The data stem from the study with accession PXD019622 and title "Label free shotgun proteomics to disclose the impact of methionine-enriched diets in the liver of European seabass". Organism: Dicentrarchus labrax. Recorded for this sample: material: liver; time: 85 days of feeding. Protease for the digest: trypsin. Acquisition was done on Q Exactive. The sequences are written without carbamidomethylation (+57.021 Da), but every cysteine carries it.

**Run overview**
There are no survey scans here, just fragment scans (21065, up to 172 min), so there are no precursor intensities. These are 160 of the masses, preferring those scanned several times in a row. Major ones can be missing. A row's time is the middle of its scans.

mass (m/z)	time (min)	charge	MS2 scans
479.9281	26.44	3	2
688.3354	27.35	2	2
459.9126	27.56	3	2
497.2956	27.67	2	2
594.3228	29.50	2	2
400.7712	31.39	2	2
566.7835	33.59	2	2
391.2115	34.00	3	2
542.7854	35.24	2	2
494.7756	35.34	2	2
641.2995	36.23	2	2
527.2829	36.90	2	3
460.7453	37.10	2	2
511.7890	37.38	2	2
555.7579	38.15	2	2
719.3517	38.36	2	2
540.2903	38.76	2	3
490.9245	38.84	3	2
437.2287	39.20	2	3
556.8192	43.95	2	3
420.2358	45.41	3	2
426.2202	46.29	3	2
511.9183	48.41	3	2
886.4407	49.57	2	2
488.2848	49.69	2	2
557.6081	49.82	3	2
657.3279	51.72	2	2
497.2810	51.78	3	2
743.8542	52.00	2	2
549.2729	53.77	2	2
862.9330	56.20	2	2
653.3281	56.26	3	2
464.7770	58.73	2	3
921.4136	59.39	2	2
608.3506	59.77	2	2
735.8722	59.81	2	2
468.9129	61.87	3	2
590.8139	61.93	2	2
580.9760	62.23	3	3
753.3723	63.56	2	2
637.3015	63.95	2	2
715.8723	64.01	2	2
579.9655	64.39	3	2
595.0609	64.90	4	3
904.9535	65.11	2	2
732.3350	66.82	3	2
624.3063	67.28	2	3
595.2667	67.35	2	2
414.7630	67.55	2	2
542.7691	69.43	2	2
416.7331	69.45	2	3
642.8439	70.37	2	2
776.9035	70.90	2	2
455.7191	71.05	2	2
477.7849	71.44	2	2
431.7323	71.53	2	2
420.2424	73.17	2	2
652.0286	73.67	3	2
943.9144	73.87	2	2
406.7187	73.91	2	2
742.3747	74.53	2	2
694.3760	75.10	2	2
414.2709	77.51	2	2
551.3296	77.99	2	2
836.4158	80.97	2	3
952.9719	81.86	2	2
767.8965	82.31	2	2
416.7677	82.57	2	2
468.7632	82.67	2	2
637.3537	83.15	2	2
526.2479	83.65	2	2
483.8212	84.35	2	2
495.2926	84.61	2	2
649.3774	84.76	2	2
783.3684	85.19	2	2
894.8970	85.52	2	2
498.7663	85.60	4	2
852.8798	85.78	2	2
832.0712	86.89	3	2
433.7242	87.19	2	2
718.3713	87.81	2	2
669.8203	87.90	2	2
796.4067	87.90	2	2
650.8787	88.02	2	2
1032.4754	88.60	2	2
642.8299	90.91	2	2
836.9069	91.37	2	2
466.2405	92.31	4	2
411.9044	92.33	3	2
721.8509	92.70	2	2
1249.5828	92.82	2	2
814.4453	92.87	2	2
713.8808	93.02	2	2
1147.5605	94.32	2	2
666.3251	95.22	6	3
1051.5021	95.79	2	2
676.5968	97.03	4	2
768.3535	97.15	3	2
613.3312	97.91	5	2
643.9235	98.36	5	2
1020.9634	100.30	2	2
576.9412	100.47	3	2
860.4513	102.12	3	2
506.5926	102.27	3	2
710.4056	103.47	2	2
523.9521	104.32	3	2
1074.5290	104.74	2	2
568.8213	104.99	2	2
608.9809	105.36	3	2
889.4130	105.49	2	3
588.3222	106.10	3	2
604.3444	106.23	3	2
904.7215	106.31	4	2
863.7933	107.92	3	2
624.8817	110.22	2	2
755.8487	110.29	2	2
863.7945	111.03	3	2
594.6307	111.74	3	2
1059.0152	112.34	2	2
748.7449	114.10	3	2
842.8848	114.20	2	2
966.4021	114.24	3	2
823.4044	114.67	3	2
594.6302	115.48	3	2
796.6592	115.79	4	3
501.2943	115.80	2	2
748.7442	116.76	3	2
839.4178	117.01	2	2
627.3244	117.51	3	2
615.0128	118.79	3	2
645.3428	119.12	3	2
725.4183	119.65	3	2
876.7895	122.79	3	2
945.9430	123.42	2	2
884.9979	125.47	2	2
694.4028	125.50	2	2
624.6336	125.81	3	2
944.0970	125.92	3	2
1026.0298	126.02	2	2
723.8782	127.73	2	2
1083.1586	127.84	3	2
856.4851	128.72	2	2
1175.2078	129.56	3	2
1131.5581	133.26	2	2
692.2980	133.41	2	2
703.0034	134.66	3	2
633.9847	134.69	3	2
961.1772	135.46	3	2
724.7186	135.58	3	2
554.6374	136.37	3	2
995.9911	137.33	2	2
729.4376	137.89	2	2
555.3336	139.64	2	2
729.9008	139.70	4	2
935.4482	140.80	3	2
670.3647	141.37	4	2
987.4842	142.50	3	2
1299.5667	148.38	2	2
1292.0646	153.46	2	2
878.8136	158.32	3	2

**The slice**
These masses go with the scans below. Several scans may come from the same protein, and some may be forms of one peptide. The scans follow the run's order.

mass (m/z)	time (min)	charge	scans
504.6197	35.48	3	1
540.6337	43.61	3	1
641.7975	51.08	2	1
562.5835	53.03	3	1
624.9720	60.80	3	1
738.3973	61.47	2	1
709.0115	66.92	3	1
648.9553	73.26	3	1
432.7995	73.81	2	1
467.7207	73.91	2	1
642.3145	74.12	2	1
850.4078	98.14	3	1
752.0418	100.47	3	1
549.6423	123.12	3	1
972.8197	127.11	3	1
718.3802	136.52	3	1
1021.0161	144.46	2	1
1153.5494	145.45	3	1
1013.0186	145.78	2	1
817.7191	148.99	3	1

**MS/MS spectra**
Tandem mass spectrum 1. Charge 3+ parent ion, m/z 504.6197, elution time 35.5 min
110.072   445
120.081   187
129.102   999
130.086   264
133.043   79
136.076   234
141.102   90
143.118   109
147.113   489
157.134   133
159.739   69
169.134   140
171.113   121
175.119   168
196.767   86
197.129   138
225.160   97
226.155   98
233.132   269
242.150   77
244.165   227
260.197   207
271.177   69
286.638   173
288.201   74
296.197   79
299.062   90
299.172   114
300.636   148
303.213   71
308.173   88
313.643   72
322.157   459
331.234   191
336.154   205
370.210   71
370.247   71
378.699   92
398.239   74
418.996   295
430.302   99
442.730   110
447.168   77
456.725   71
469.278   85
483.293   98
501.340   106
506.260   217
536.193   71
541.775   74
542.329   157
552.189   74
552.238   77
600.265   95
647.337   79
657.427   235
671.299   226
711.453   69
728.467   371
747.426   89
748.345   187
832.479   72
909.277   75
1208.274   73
Candidate sequences:
  GGPHNHAIAGVAVALK [firm, 99%]
Peak identities: 147.113: y1 | 260.197: y2 | 331.234: y3 | 430.302: y4 | 501.340: y5 | 657.427: y7 | 728.467: y8 | 600.265: b6 | 300.636: b6++ | 671.299: b7 | 336.154: b7++ | 456.725: b10++ | 506.260: b11++ | 541.775: b12++ | 129.102: y1-H2O | 130.086: y1-NH3 | 242.150: int IAG | 299.172: int AGVA | 110.072: Imm-H

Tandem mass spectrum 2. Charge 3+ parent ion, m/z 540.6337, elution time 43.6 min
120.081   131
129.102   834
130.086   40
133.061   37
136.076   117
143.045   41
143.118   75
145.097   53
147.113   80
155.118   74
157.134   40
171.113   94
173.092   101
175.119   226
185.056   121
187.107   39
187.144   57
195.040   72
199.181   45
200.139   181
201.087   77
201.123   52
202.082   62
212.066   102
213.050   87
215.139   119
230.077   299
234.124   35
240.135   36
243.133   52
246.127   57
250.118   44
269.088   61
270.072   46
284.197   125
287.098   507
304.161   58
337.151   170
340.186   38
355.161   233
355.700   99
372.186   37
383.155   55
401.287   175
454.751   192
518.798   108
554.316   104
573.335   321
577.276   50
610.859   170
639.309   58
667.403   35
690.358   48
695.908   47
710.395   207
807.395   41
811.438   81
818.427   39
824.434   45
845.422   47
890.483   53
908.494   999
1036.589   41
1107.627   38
Candidate sequences:
  DNGLLAKPTHGDIIR [firm, 99%]
Peak identities: 175.119: y1 | 401.287: y3 | 573.335: y5 | 710.395: y6 | 355.700: y6++ | 811.438: y7 | 908.494: y8 | 454.751: y8++ | 1036.589: y9 | 518.798: y9++ | 1107.627: y10 | 554.316: y10++ | 610.859: y11++ | 667.403: y12++ | 695.908: y13++ | 230.077: b2 | 287.098: b3 | 890.483: y8-H2O | 212.066: b2-H2O | 213.050: b2-NH3 | 269.088: b3-H2O | 270.072: b3-NH3 | 383.155: b4-NH3 | 202.082: a2 | 143.118: int GL-CO | 171.113: int GL | 200.139: int AK | 284.197: int GLL

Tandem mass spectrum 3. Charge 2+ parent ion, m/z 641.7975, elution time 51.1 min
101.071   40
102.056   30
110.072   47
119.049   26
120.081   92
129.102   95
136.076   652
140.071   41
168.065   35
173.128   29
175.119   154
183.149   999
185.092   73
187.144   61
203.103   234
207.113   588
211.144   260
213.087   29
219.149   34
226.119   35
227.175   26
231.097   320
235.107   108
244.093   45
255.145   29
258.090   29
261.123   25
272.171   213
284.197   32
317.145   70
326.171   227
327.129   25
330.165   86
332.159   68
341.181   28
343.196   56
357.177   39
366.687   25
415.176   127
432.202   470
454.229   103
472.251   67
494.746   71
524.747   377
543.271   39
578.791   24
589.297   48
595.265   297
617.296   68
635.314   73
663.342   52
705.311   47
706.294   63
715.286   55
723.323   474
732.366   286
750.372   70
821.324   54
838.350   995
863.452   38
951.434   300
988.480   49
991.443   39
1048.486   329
Candidate sequences:
  AYPIDQYPCR [firm, 98%]
Peak identities: 175.119: y1 | 432.202: y3 | 595.265: y4 | 723.323: y5 | 838.350: y6 | 951.434: y7 | 1048.486: y8 | 524.747: y8++ | 235.107: b2 | 332.159: b3 | 415.176: y3-NH3 | 706.294: y5-NH3 | 821.324: y6-NH3 | 207.113: a2 | 183.149: int PI-CO | 211.144: int PI | 244.093: int DQ | 258.090: int PC | 261.123: int YP | 326.171: int PID | 357.177: int IDQ | 454.229: int PIDQ | 617.296: int PIDQY | 101.071: Imm-Q | 136.076: Imm-Y

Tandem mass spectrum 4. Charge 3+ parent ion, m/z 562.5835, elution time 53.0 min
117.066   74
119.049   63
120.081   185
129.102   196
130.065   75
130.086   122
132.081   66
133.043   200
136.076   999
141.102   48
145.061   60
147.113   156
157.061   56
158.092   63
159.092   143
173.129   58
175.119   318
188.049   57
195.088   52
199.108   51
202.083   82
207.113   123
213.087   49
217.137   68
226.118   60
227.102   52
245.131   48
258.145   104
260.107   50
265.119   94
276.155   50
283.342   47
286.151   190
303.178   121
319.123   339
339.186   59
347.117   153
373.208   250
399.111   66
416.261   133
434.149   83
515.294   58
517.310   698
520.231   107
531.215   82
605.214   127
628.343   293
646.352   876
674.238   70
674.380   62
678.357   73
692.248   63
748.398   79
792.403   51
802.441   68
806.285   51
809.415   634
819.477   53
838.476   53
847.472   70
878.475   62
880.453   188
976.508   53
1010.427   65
Candidate sequences:
  CWSGNSNAYETIQR [firm, 99%]
Peak identities: 175.119: y1 | 303.178: y2 | 416.261: y3 | 517.310: y4 | 646.352: y5 | 809.415: y6 | 880.453: y7 | 347.117: b2 | 434.149: b3 | 605.214: b5 | 692.248: b6 | 806.285: b7 | 158.092: y1-NH3 | 286.151: y2-NH3 | 628.343: y5-H2O | 674.238: b6-H2O | 133.043: a1 | 319.123: a2 | 117.066: int SG-CO | 145.061: int SG | 202.083: int NS | 136.076: Imm-Y | 159.092: Imm-W

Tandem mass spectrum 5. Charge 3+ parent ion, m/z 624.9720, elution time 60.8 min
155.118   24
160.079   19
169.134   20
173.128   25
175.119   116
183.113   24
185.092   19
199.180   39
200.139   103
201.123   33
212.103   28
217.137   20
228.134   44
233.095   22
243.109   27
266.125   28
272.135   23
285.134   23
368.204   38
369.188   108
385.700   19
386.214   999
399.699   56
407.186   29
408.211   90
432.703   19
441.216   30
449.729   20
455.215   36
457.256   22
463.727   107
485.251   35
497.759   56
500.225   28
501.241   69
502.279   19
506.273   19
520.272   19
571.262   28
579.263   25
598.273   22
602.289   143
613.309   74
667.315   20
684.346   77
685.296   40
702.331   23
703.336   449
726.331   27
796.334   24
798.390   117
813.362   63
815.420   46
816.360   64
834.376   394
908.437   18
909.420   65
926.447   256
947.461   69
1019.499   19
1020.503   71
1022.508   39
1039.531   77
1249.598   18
Candidate sequences:
  LSFHQANQLMTTDPNR [firm, 99%]
Peak identities: 175.119: y1 | 386.214: y3 | 501.241: y4 | 602.289: y5 | 703.336: y6 | 834.376: y7 | 947.461: y8 | 201.123: b2 | 485.251: b4 | 613.309: b5 | 684.346: b6 | 798.390: b7 | 399.699: b7++ | 926.447: b8 | 463.727: b8++ | 1039.531: b9 | 520.272: b9++ | 272.135: y2-NH3 | 368.204: y3-H2O | 369.188: y3-NH3 | 816.360: y7-H2O | 183.113: b2-H2O | 667.315: b6-NH3 | 908.437: b8-H2O | 909.420: b8-NH3 | 455.215: b8-NH3++ | 1022.508: b9-NH3 | 173.128: a2 | 457.256: a4 | 212.103: int PN | 233.095: int MT | 243.109: int NQ | 266.125: int HQ | 285.134: int FH | 500.225: int SFHQ

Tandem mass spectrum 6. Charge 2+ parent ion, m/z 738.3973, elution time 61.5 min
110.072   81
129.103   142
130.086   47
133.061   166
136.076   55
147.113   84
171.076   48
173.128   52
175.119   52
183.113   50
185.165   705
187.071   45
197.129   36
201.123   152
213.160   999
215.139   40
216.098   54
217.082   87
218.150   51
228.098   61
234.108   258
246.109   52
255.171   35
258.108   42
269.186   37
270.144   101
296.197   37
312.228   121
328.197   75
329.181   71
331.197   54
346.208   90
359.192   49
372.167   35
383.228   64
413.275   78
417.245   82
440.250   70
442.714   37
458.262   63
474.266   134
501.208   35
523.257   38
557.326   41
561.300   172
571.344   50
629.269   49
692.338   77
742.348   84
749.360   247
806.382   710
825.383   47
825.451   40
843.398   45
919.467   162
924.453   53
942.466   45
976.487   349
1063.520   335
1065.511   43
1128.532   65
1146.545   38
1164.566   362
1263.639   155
Candidate sequences:
  VLVTSGLGGMSGAQAK [firm, 99%]
Peak identities: 147.113: y1 | 218.150: y2 | 346.208: y3 | 417.245: y4 | 474.266: y5 | 561.300: y6 | 692.338: y7 | 749.360: y8 | 806.382: y9 | 919.467: y10 | 976.487: y11 | 1063.520: y12 | 1164.566: y13 | 1263.639: y14 | 213.160: b2 | 312.228: b3 | 413.275: b4 | 557.326: b6 | 129.103: y1-H2O | 130.086: y1-NH3 | 201.123: y2-NH3 | 328.197: y3-H2O | 329.181: y3-NH3 | 523.257: y12-H2O++ | 185.165: a2 | 216.098: int SGA | 228.098: int TSG-H2O | 246.109: int TSG | 359.192: int TSGL

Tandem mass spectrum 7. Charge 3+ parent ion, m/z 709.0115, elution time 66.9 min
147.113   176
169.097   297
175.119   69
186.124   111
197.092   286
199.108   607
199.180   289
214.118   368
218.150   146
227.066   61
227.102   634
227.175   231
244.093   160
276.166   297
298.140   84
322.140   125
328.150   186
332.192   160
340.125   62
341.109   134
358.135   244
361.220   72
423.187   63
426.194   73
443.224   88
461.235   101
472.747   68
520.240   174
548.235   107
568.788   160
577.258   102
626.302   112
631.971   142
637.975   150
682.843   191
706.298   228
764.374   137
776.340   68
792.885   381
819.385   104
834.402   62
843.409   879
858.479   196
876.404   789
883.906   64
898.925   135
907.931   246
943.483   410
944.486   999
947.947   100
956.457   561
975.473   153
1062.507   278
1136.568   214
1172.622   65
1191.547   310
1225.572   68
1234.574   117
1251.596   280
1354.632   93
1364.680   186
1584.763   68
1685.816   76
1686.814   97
Candidate sequences:
  VNPETGYIDYDRLQENAK [firm, 99%]
Peak identities: 147.113: y1 | 218.150: y2 | 332.192: y3 | 461.235: y4 | 858.479: y7 | 1136.568: y9 | 568.788: y9++ | 1251.596: y10 | 626.302: y10++ | 1364.680: y11 | 682.843: y11++ | 764.374: y12++ | 1584.763: y13 | 792.885: y13++ | 1685.816: y14 | 843.409: y14++ | 907.931: y15++ | 956.457: y16++ | 637.975: y16+++ | 214.118: b2 | 443.224: y4-H2O | 1234.574: y10-NH3 | 834.402: y14-H2O++ | 898.925: y15-H2O++ | 947.947: y16-NH3++ | 197.092: b2-NH3 | 423.187: b4-NH3 | 186.124: a2 | 199.108: int PE-CO | 227.102: int PE | 244.093: int EN | 322.140: int TGY | 328.150: int PET | 548.235: int PETGY | 1686.814: y14 13C
Probable co-eluting peptide: ILESVGIEADDTR (2+, m/z 709.36): 175.119: y1 | 227.175: b2 | 276.166: y2 | 577.258: y5 | 706.298: y6 | 819.385: y7 | 876.404: y8 | 975.473: y9 | 1062.507: y10 | 1191.547: y11

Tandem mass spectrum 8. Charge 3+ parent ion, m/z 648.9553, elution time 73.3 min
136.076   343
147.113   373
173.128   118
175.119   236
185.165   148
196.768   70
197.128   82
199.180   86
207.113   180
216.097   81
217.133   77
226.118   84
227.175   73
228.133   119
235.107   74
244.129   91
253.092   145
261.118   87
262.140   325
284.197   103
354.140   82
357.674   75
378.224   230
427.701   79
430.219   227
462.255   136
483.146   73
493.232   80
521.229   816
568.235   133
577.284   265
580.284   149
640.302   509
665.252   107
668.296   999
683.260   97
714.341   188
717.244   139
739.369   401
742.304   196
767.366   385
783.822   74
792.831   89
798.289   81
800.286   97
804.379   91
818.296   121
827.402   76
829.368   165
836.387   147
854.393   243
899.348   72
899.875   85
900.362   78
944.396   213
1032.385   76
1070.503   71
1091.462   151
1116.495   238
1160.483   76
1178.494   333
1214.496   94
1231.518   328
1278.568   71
Candidate sequences:
  RGFCFVSFDDHDTVDK [firm, 99%]
Peak identities: 147.113: y1 | 262.140: y2 | 462.255: y4 | 577.284: y5 | 714.341: y6 | 357.674: y6++ | 829.368: y7 | 944.396: y8 | 1091.462: y9 | 1178.494: y10 | 521.229: b4 | 261.118: b4++ | 668.296: b5 | 767.366: b6 | 854.393: b7 | 427.701: b7++ | 1116.495: b9 | 1231.518: b10 | 742.304: b12++ | 792.831: b13++ | 899.875: b15++ | 244.129: y2-H2O | 1160.483: y10-H2O | 836.387: b7-H2O | 1214.496: b10-NH3 | 783.822: b13-H2O++ | 493.232: a4 | 640.302: a5 | 739.369: a6 | 207.113: int SF-CO | 235.107: int SF | 253.092: int DH | 354.140: int HDT | 483.146: int DDHD

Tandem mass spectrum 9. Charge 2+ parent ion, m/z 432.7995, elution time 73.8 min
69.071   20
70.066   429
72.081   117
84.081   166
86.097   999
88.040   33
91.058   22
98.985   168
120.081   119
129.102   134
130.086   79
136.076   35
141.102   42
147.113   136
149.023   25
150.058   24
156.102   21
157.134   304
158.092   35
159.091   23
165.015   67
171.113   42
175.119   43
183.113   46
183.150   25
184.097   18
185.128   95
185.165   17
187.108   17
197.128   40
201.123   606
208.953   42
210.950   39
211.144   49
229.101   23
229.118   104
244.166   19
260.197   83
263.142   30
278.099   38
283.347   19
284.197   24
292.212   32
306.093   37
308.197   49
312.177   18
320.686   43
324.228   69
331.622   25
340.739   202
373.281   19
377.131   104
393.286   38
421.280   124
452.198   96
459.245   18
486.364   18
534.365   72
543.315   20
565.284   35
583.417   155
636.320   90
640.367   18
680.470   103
Candidate sequences:
  LAPPLIIK [firm, 98%]
Peak identities: 147.113: y1 | 260.197: y2 | 373.281: y3 | 486.364: y4 | 583.417: y5 | 292.212: y5++ | 680.470: y6 | 340.739: y6++ | 185.128: b2 | 129.102: y1-H2O | 130.086: y1-NH3 | 157.134: a2 | 183.150: int PL-CO | 211.144: int PL | 308.197: int PPL | 324.228: int PLI | 421.280: int PPLI | 534.365: int PPLII | 70.066: Imm-P | 84.081: Imm-K-NH3 | 86.097: Imm-L/I

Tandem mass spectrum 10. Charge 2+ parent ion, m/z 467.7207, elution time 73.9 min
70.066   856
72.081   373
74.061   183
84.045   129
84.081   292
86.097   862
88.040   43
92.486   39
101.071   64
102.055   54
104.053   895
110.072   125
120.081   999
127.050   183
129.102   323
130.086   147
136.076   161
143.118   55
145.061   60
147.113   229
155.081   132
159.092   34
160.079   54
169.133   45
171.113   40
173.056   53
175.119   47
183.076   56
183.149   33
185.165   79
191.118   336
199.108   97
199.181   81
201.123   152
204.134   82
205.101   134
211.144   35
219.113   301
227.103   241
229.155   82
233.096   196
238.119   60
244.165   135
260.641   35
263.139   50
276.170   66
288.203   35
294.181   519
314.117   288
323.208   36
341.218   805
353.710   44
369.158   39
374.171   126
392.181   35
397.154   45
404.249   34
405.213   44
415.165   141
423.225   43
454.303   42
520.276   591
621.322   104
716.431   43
Candidate sequences:
  (pyro)-QAMTPEFK [firm, 99%]
Peak identities: 147.113: y1 | 294.181: y2 | 423.225: y3 | 520.276: y4 | 260.641: y4++ | 621.322: y5 | 183.076: b2 | 314.117: b3 | 415.165: b4 | 129.102: y1-H2O | 130.086: y1-NH3 | 276.170: y2-H2O | 405.213: y3-H2O | 397.154: b4-H2O | 84.045: a1 | 155.081: a2 | 171.113: int TP-CO | 199.108: int TP | 205.101: int MT-CO | 227.103: int PE | 233.096: int MT | 374.171: int PEF | 70.066: Imm-P | 74.061: Imm-T | 84.081: Imm-K-NH3 | 101.071: Imm-Q | 102.055: Imm-E | 104.053: Imm-M | 120.081: Imm-F

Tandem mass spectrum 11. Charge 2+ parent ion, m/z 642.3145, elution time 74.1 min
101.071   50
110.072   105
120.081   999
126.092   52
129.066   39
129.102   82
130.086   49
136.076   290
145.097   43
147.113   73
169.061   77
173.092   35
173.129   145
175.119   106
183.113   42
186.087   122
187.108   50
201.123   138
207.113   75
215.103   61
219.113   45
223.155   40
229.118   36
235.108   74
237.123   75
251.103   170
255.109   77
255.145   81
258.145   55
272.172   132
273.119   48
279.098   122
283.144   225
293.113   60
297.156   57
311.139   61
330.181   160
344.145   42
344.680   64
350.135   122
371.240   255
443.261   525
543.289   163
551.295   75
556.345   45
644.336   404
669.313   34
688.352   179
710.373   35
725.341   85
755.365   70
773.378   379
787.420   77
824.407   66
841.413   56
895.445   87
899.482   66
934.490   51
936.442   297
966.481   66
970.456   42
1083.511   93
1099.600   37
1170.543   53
Candidate sequences:
  LSFYETGDVPR [firm, 99%]
Peak identities: 175.119: y1 | 272.172: y2 | 371.240: y3 | 543.289: y5 | 644.336: y6 | 773.378: y7 | 936.442: y8 | 1083.511: y9 | 1170.543: y10 | 201.123: b2 | 255.145: y2-NH3 | 755.365: y7-H2O | 183.113: b2-H2O | 330.181: b3-H2O | 173.129: a2 | 187.108: int DV-CO | 207.113: int SF-CO | 215.103: int DV | 235.108: int SF | 283.144: int FY-CO | 293.113: int YE | 311.139: int FY | 120.081: Imm-F | 136.076: Imm-Y

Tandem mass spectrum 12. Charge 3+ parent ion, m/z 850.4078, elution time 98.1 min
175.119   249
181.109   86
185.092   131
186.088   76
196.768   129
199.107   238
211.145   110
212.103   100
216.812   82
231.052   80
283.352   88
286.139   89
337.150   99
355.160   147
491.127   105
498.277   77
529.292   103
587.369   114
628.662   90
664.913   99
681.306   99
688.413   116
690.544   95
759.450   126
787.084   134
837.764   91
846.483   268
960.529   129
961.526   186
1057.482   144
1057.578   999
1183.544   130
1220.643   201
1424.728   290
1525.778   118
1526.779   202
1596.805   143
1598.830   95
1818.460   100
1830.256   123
Candidate sequences:
  TPSSPVSCHATGFYPNSATLIWR [good, 90%]
Peak identities: 175.119: y1 | 587.369: y4 | 688.413: y5 | 759.450: y6 | 846.483: y7 | 960.529: y8 | 1057.578: y9 | 529.292: y9++ | 1220.643: y10 | 1424.728: y12 | 1525.778: y13 | 1596.805: y14 | 199.107: b2 | 286.139: b3 | 355.160: b4-H2O | 185.092: int PS | 212.103: int PN | 1526.779: y13 13C

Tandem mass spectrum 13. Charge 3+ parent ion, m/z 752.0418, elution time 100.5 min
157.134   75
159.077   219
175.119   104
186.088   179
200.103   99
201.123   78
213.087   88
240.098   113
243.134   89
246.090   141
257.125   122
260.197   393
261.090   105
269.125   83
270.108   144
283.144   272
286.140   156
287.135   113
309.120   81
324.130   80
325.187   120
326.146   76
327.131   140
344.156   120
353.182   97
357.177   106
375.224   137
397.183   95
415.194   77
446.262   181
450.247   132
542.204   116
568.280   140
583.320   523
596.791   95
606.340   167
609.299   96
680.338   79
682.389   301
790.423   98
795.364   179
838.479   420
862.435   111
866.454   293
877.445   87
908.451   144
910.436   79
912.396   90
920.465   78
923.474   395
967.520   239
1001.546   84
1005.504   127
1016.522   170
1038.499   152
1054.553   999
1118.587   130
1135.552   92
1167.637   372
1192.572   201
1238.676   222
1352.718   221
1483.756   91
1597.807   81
Candidate sequences:
  SAQGALENMNAISEGVVHADLK [firm, 99%]
Peak identities: 260.197: y2 | 375.224: y3 | 446.262: y4 | 583.320: y5 | 682.389: y6 | 838.479: y8 | 967.520: y9 | 1054.553: y10 | 1167.637: y11 | 1238.676: y12 | 1352.718: y13 | 1483.756: y14 | 1597.807: y15 | 920.465: y17++ | 159.077: b2 | 287.135: b3 | 344.156: b4 | 415.194: b5 | 269.125: b3-H2O | 270.108: b3-NH3 | 326.146: b4-H2O | 327.131: b4-NH3 | 397.183: b5-H2O | 186.088: int QG | 200.103: int AQ | 201.123: int IS | 243.134: int LE | 246.090: int NM | 257.125: int AQG | 286.140: int EGV | 324.130: int HAD | 357.177: int LEN

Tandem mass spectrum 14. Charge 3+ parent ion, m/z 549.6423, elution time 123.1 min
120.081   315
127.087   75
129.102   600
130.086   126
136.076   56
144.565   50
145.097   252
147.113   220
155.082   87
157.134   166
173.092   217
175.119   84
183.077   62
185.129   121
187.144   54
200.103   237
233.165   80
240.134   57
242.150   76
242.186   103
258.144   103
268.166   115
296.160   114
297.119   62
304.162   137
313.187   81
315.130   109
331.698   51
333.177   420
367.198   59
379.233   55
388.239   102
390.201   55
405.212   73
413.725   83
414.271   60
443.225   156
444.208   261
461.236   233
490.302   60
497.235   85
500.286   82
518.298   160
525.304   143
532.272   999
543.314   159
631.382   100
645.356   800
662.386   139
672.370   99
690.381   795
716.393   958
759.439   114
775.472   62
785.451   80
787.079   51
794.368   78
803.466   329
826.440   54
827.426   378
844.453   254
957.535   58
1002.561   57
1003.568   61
Candidate sequences:
  ATLKEFIQALAQGEK [firm, 99%]
Peak identities: 147.113: y1 | 333.177: y3 | 461.236: y4 | 532.272: y5 | 645.356: y6 | 716.393: y7 | 844.453: y8 | 957.535: y9 | 173.092: b2 | 414.271: b4 | 543.314: b5 | 690.381: b6 | 803.466: b7 | 1002.561: b9 | 129.102: y1-H2O | 130.086: y1-NH3 | 258.144: y2-H2O | 443.225: y4-H2O | 444.208: y4-NH3 | 826.440: y8-H2O | 827.426: y8-NH3 | 413.725: y8-H2O++ | 155.082: b2-H2O | 268.166: b3-H2O | 525.304: b5-H2O | 672.370: b6-H2O | 785.451: b7-H2O | 145.097: a2 | 662.386: a6 | 775.472: a7 | 157.134: int AL-CO | 185.129: int AL | 200.103: int QA | 242.150: int IQ | 242.186: int LK | 297.119: int QGE-H2O | 313.187: int IQA | 315.130: int QGE | 390.201: int EFI | 405.212: int KEF | 518.298: int LKEF | 120.081: Imm-F | 1003.568: b9 13C

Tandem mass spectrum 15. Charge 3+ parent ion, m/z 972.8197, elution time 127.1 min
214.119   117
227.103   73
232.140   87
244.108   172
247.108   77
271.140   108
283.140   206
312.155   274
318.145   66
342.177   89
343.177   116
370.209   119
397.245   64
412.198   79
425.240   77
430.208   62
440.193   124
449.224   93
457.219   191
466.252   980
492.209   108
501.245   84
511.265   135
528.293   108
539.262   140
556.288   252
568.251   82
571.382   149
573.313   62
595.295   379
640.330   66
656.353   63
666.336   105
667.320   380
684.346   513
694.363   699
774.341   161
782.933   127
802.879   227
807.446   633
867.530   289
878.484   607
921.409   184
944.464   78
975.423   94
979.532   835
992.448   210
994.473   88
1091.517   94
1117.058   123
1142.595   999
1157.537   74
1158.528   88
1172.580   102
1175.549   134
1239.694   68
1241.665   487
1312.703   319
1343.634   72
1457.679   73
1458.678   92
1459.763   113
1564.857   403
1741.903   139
Candidate sequences:
  WGVNVQPYSGSPANFAVYTAIVEPHGR [firm, 99%]
Peak identities: 232.140: y2 | 466.252: y4 | 595.295: y5 | 694.363: y6 | 807.446: y7 | 878.484: y8 | 979.532: y9 | 1142.595: y10 | 1241.665: y11 | 1312.703: y12 | 1459.763: y13 | 1741.903: y16 | 1117.058: y21++ | 244.108: b2 | 343.177: b3 | 457.219: b4 | 556.288: b5 | 684.346: b6 | 944.464: b8 | 1175.549: b11 | 1343.634: b13 | 1457.679: b14 | 449.224: y4-NH3 | 1172.580: y22-NH3++ | 440.193: b4-NH3 | 539.262: b5-NH3 | 666.336: b6-H2O | 667.320: b6-NH3 | 1157.537: b11-H2O | 1158.528: b11-NH3 | 528.293: a5 | 656.353: a6 | 214.119: int VN | 227.103: int EP | 271.140: int GVN | 283.140: int PAN | 342.177: int NVQ | 370.209: int GVNV | 430.208: int PANF | 492.209: int PYSGS | 501.245: int PANFA | 1458.678: b14 13C

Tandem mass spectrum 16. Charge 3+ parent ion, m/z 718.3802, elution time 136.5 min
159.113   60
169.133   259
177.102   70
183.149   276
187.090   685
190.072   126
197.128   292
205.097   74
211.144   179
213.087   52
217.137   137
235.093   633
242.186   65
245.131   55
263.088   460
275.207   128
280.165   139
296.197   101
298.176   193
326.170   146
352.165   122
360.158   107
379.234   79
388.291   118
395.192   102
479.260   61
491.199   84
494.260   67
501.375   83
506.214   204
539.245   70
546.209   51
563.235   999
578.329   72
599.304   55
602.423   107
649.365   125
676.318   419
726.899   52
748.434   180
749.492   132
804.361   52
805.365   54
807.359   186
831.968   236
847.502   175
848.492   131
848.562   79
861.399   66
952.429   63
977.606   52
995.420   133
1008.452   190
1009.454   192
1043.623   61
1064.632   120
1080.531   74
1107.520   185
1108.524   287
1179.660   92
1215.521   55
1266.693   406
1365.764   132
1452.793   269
Candidate sequences:
  MMLDPLSVSDSEVFTIIKK [firm, 99%]
Peak identities: 275.207: y2 | 388.291: y3 | 501.375: y4 | 602.423: y5 | 749.492: y6 | 848.562: y7 | 977.606: y8 | 1064.632: y9 | 1179.660: y10 | 1266.693: y11 | 1365.764: y12 | 1452.793: y13 | 726.899: y13++ | 831.968: y15++ | 263.088: b2 | 491.199: b4 | 235.093: a2 | 280.165: int PLS-H2O | 298.176: int PLS | 326.170: int LDP | 360.158: int MLD | 599.304: int PLSVSD

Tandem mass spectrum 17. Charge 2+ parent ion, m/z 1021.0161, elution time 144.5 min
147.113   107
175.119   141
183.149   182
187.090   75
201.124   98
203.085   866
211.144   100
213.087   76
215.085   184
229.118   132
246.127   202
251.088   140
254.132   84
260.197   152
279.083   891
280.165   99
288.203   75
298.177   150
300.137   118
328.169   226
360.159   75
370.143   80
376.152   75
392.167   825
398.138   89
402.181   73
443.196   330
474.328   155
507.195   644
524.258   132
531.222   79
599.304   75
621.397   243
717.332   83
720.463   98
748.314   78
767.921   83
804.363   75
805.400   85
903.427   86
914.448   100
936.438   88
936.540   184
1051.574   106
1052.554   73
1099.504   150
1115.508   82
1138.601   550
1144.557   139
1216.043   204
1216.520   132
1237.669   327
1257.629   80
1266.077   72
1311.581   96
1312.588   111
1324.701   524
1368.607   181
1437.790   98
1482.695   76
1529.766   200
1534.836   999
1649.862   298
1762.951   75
Candidate sequences:
  M(ox)MLDPLSVSDSEVFTIIK [tentative, 60%]
  MM(ox)LDPLSVSDSEVFTIIK [tentative, 40%]
Same sequence; the site is what is uncertain.
Peak identities for the leading candidate: 147.113: y1 | 260.197: y2 | 474.328: y4 | 621.397: y5 | 720.463: y6 | 936.540: y8 | 1051.574: y9 | 1138.601: y10 | 1237.669: y11 | 1324.701: y12 | 1437.790: y13 | 1534.836: y14 | 767.921: y14++ | 1649.862: y15 | 1762.951: y16 | 279.083: b2 | 392.167: b3 | 507.195: b4 | 717.332: b6 | 804.363: b7 | 903.427: b8 | 215.085: b2-CH4SO | 328.169: b3-CH4SO | 443.196: b4-CH4SO | 251.088: a2 | 183.149: int PL-CO | 201.124: int LS | 211.144: int PL | 213.087: int DP | 229.118: int LD | 280.165: int PLS-H2O | 298.177: int PLS | 360.159: int MLD | 599.304: int PLSVSD

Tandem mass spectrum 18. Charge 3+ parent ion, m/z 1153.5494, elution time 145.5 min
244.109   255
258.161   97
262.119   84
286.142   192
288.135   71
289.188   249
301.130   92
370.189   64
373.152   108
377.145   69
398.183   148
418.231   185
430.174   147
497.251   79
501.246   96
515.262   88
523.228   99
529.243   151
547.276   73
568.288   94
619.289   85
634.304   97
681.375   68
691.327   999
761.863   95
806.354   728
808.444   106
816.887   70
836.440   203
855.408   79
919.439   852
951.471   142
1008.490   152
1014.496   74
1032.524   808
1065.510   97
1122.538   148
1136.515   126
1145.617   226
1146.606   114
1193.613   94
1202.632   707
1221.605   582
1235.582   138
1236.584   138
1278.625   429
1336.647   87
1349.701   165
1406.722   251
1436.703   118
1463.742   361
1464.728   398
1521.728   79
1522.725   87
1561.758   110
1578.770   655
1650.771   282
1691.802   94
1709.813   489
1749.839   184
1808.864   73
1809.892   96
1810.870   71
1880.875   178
Candidate sequences:
  GATWVALHN(deam)GGGVGWGEVMNGGFGLLLDGSEEAAK selected as M+1 [good, 90%]
Peak identities: 289.188: y3 | 418.231: y4 | 547.276: y5 | 634.304: y6 | 691.327: y7 | 806.354: y8 | 919.439: y9 | 1032.524: y10 | 1145.617: y11 | 1202.632: y12 | 1349.701: y13 | 1406.722: y14 | 1463.742: y15 | 515.262: b5 | 836.440: b8 | 951.471: b9 | 1008.490: b10 | 1065.510: b11 | 1122.538: b12 | 1221.605: b13 | 1278.625: b14 | 1521.728: b16 | 1650.771: b17 | 1749.839: b18 | 1880.875: b19 | 1691.802: y17-NH3 | 398.183: b4-H2O | 497.251: b5-H2O | 568.288: b6-H2O | 681.375: b7-H2O | 816.887: b17-H2O++ | 808.444: a8 | 1193.613: a13 | 244.109: int GW | 262.119: int GGF | 286.142: int GEV | 288.135: int TW | 301.130: int GWG | 373.152: int WGE | 430.174: int GWGE | 1522.725: b16 13C

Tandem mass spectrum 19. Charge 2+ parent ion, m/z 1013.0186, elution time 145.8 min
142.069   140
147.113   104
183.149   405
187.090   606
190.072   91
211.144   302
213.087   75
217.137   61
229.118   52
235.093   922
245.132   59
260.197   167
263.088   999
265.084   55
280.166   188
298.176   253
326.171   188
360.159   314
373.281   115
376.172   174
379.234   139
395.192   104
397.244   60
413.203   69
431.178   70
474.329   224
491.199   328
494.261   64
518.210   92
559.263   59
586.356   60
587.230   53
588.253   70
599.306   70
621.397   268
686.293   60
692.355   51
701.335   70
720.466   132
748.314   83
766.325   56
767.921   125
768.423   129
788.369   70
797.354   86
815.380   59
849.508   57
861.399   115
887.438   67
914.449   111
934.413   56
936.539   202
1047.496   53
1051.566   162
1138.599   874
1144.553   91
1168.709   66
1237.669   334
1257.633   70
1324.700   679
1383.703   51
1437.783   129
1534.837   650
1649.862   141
Relative to scan 16, the neutral mass is about 128.10 Da lighter. Recurring here: that scan's b2 and b4. Shifted by that mass: that scan's y2 to 147.113 (y1 here), y3 to 260.197 (y2 here), y4 to 373.281 (y3 here), y5 to 474.329 (y4 here), y6 to 621.397 (y5 here).
Candidate sequences:
  MMLDPLSVSDSEVFTIIK [firm, 99%]
Peak identities: 147.113: y1 | 260.197: y2 | 373.281: y3 | 474.329: y4 | 621.397: y5 | 720.466: y6 | 849.508: y7 | 936.539: y8 | 1051.566: y9 | 1138.599: y10 | 1237.669: y11 | 1324.700: y12 | 1437.783: y13 | 1534.837: y14 | 767.921: y14++ | 1649.862: y15 | 263.088: b2 | 376.172: b3 | 491.199: b4 | 588.253: b5 | 701.335: b6 | 788.369: b7 | 887.438: b8 | 235.093: a2 | 183.149: int PL-CO | 211.144: int PL | 213.087: int DP | 217.137: int ML-CO | 229.118: int LD | 245.132: int ML | 280.166: int PLS-H2O | 298.176: int PLS | 326.171: int LDP | 360.159: int MLD | 397.244: int PLSV | 413.203: int DPLS | 431.178: int DSEV | 599.306: int PLSVSD | 768.423: y14++ 13C

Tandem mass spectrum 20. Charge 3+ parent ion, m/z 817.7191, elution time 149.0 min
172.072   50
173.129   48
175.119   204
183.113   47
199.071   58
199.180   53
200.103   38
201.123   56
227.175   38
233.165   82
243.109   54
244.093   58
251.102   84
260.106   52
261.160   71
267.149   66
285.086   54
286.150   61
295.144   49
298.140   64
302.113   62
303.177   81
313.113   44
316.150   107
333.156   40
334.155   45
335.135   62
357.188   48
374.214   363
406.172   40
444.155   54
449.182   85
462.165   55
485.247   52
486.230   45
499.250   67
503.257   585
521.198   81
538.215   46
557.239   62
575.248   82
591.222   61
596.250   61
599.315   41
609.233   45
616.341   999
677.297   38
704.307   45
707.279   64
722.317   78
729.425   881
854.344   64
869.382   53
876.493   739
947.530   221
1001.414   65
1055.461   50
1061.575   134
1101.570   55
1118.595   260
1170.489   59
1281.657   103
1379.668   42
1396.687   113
Candidate sequences:
  LSDAGMFFWDYGNAFLLEAQR [firm, 99%]
Peak identities: 175.119: y1 | 303.177: y2 | 374.214: y3 | 503.257: y4 | 616.341: y5 | 729.425: y6 | 876.493: y7 | 947.530: y8 | 1061.575: y9 | 1118.595: y10 | 1281.657: y11 | 1396.687: y12 | 201.123: b2 | 316.150: b3 | 575.248: b6 | 722.317: b7 | 869.382: b8 | 1055.461: b9 | 1170.489: b10 | 286.150: y2-NH3 | 357.188: y3-NH3 | 485.247: y4-H2O | 486.230: y4-NH3 | 599.315: y5-NH3 | 1101.570: y10-NH3 | 1379.668: y12-NH3 | 183.113: b2-H2O | 298.140: b3-H2O | 557.239: b6-H2O | 704.307: b7-H2O | 173.129: a2 | 172.072: int GN | 199.180: int LL-CO | 200.103: int AQ | 227.175: int LL | 233.165: int FL-CO | 243.109: int GNA | 244.093: int DAG | 260.106: int AGM | 261.160: int FL | 267.149: int FF-CO | 295.144: int FF | 302.113: int WD | 333.156: int NAF | 334.155: int FW | 335.135: int YGN | 406.172: int YGNA | 449.182: int FWD | 596.250: int FFWD

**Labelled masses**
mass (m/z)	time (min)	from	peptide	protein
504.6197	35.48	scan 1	GGPHNHAIAGVAVALK	Serine hydroxymethyltransferase (A0A8P4GJ62)
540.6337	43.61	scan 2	DNGLLAKPTHGDIIR	oat
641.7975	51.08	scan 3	AYPIDQYPCR	Urocanate hydratase (A0A8C4FDF0)
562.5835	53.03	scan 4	CWSGNSNAYETIQR	Urocanate hydratase (A0A8C4FDF0)
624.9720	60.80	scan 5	LSFHQANQLMTTDPNR	Urocanate hydratase (A0A8C4FDF0)
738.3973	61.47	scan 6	VLVTSGLGGMSGAQAK	Urocanate hydratase (A0A8C4FDF0)
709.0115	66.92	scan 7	VNPETGYIDYDRLQENAK	Serine hydroxymethyltransferase (A0A8P4GJ62)
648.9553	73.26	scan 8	RGFCFVSFDDHDTVDK	hnrnpa3
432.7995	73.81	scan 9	LAPPLIIK	oat
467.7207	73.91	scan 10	(pyro)-QAMTPEFK	Serine hydroxymethyltransferase (A0A8P4GJ62)
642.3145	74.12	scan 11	LSFYETGDVPR	nop56
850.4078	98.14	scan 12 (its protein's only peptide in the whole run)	TPSSPVSCHATGFYPNSATLIWR	Dila-UA (rests on one peptide)
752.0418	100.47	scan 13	SAQGALENMNAISEGVVHADLK	nop56
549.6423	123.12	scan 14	ATLKEFIQALAQGEK	Serine hydroxymethyltransferase (A0A8P4GJ62)
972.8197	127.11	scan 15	WGVNVQPYSGSPANFAVYTAIVEPHGR	Serine hydroxymethyltransferase (A0A8P4GJ62)
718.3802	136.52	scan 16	MMLDPLSVSDSEVFTIIKK	Serine hydroxymethyltransferase (A0A8P4GJ62)
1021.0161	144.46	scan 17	M(ox)MLDPLSVSDSEVFTIIK (site uncertain)	Serine hydroxymethyltransferase (A0A8P4GJ62)
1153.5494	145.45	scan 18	GATWVALHN(deam)GGGVGWGEVMNGGFGLLLDGSEEAAK selected as M+1	Urocanate hydratase (A0A8C4FDF0)
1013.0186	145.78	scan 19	MMLDPLSVSDSEVFTIIK	Serine hydroxymethyltransferase (A0A8P4GJ62)
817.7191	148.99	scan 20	LSDAGMFFWDYGNAFLLEAQR	Urocanate hydratase (A0A8C4FDF0)

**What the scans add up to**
- Scans 1, 7, 10, 14, 15, 16, 17 and 19: 7 peptides of Serine hydroxymethyltransferase (A0A8P4GJ62). These scans cover residues 23-41, 113-139, 176-193, 303-326 and 444-458 of its 485 residues.
- Scans 2 and 9: 2 peptides of Ornithine aminotransferase (oat, A0A8C4DZL8). These scans cover residues 404-426 of its 444 residues.
- Scans 3, 4, 5, 6, 18 and 20: 6 peptides of Urocanate hydratase (A0A8C4FDF0). These scans cover residues 219-228, 375-390, 491-506, 525-545, 714-748 and 766-779 of its 807 residues.
- Scans 11 and 13: 2 peptides of Nucleolar protein 56 (nop56, A0A8C4IQB0). These scans cover residues 56-77 and 406-416 of its 576 residues.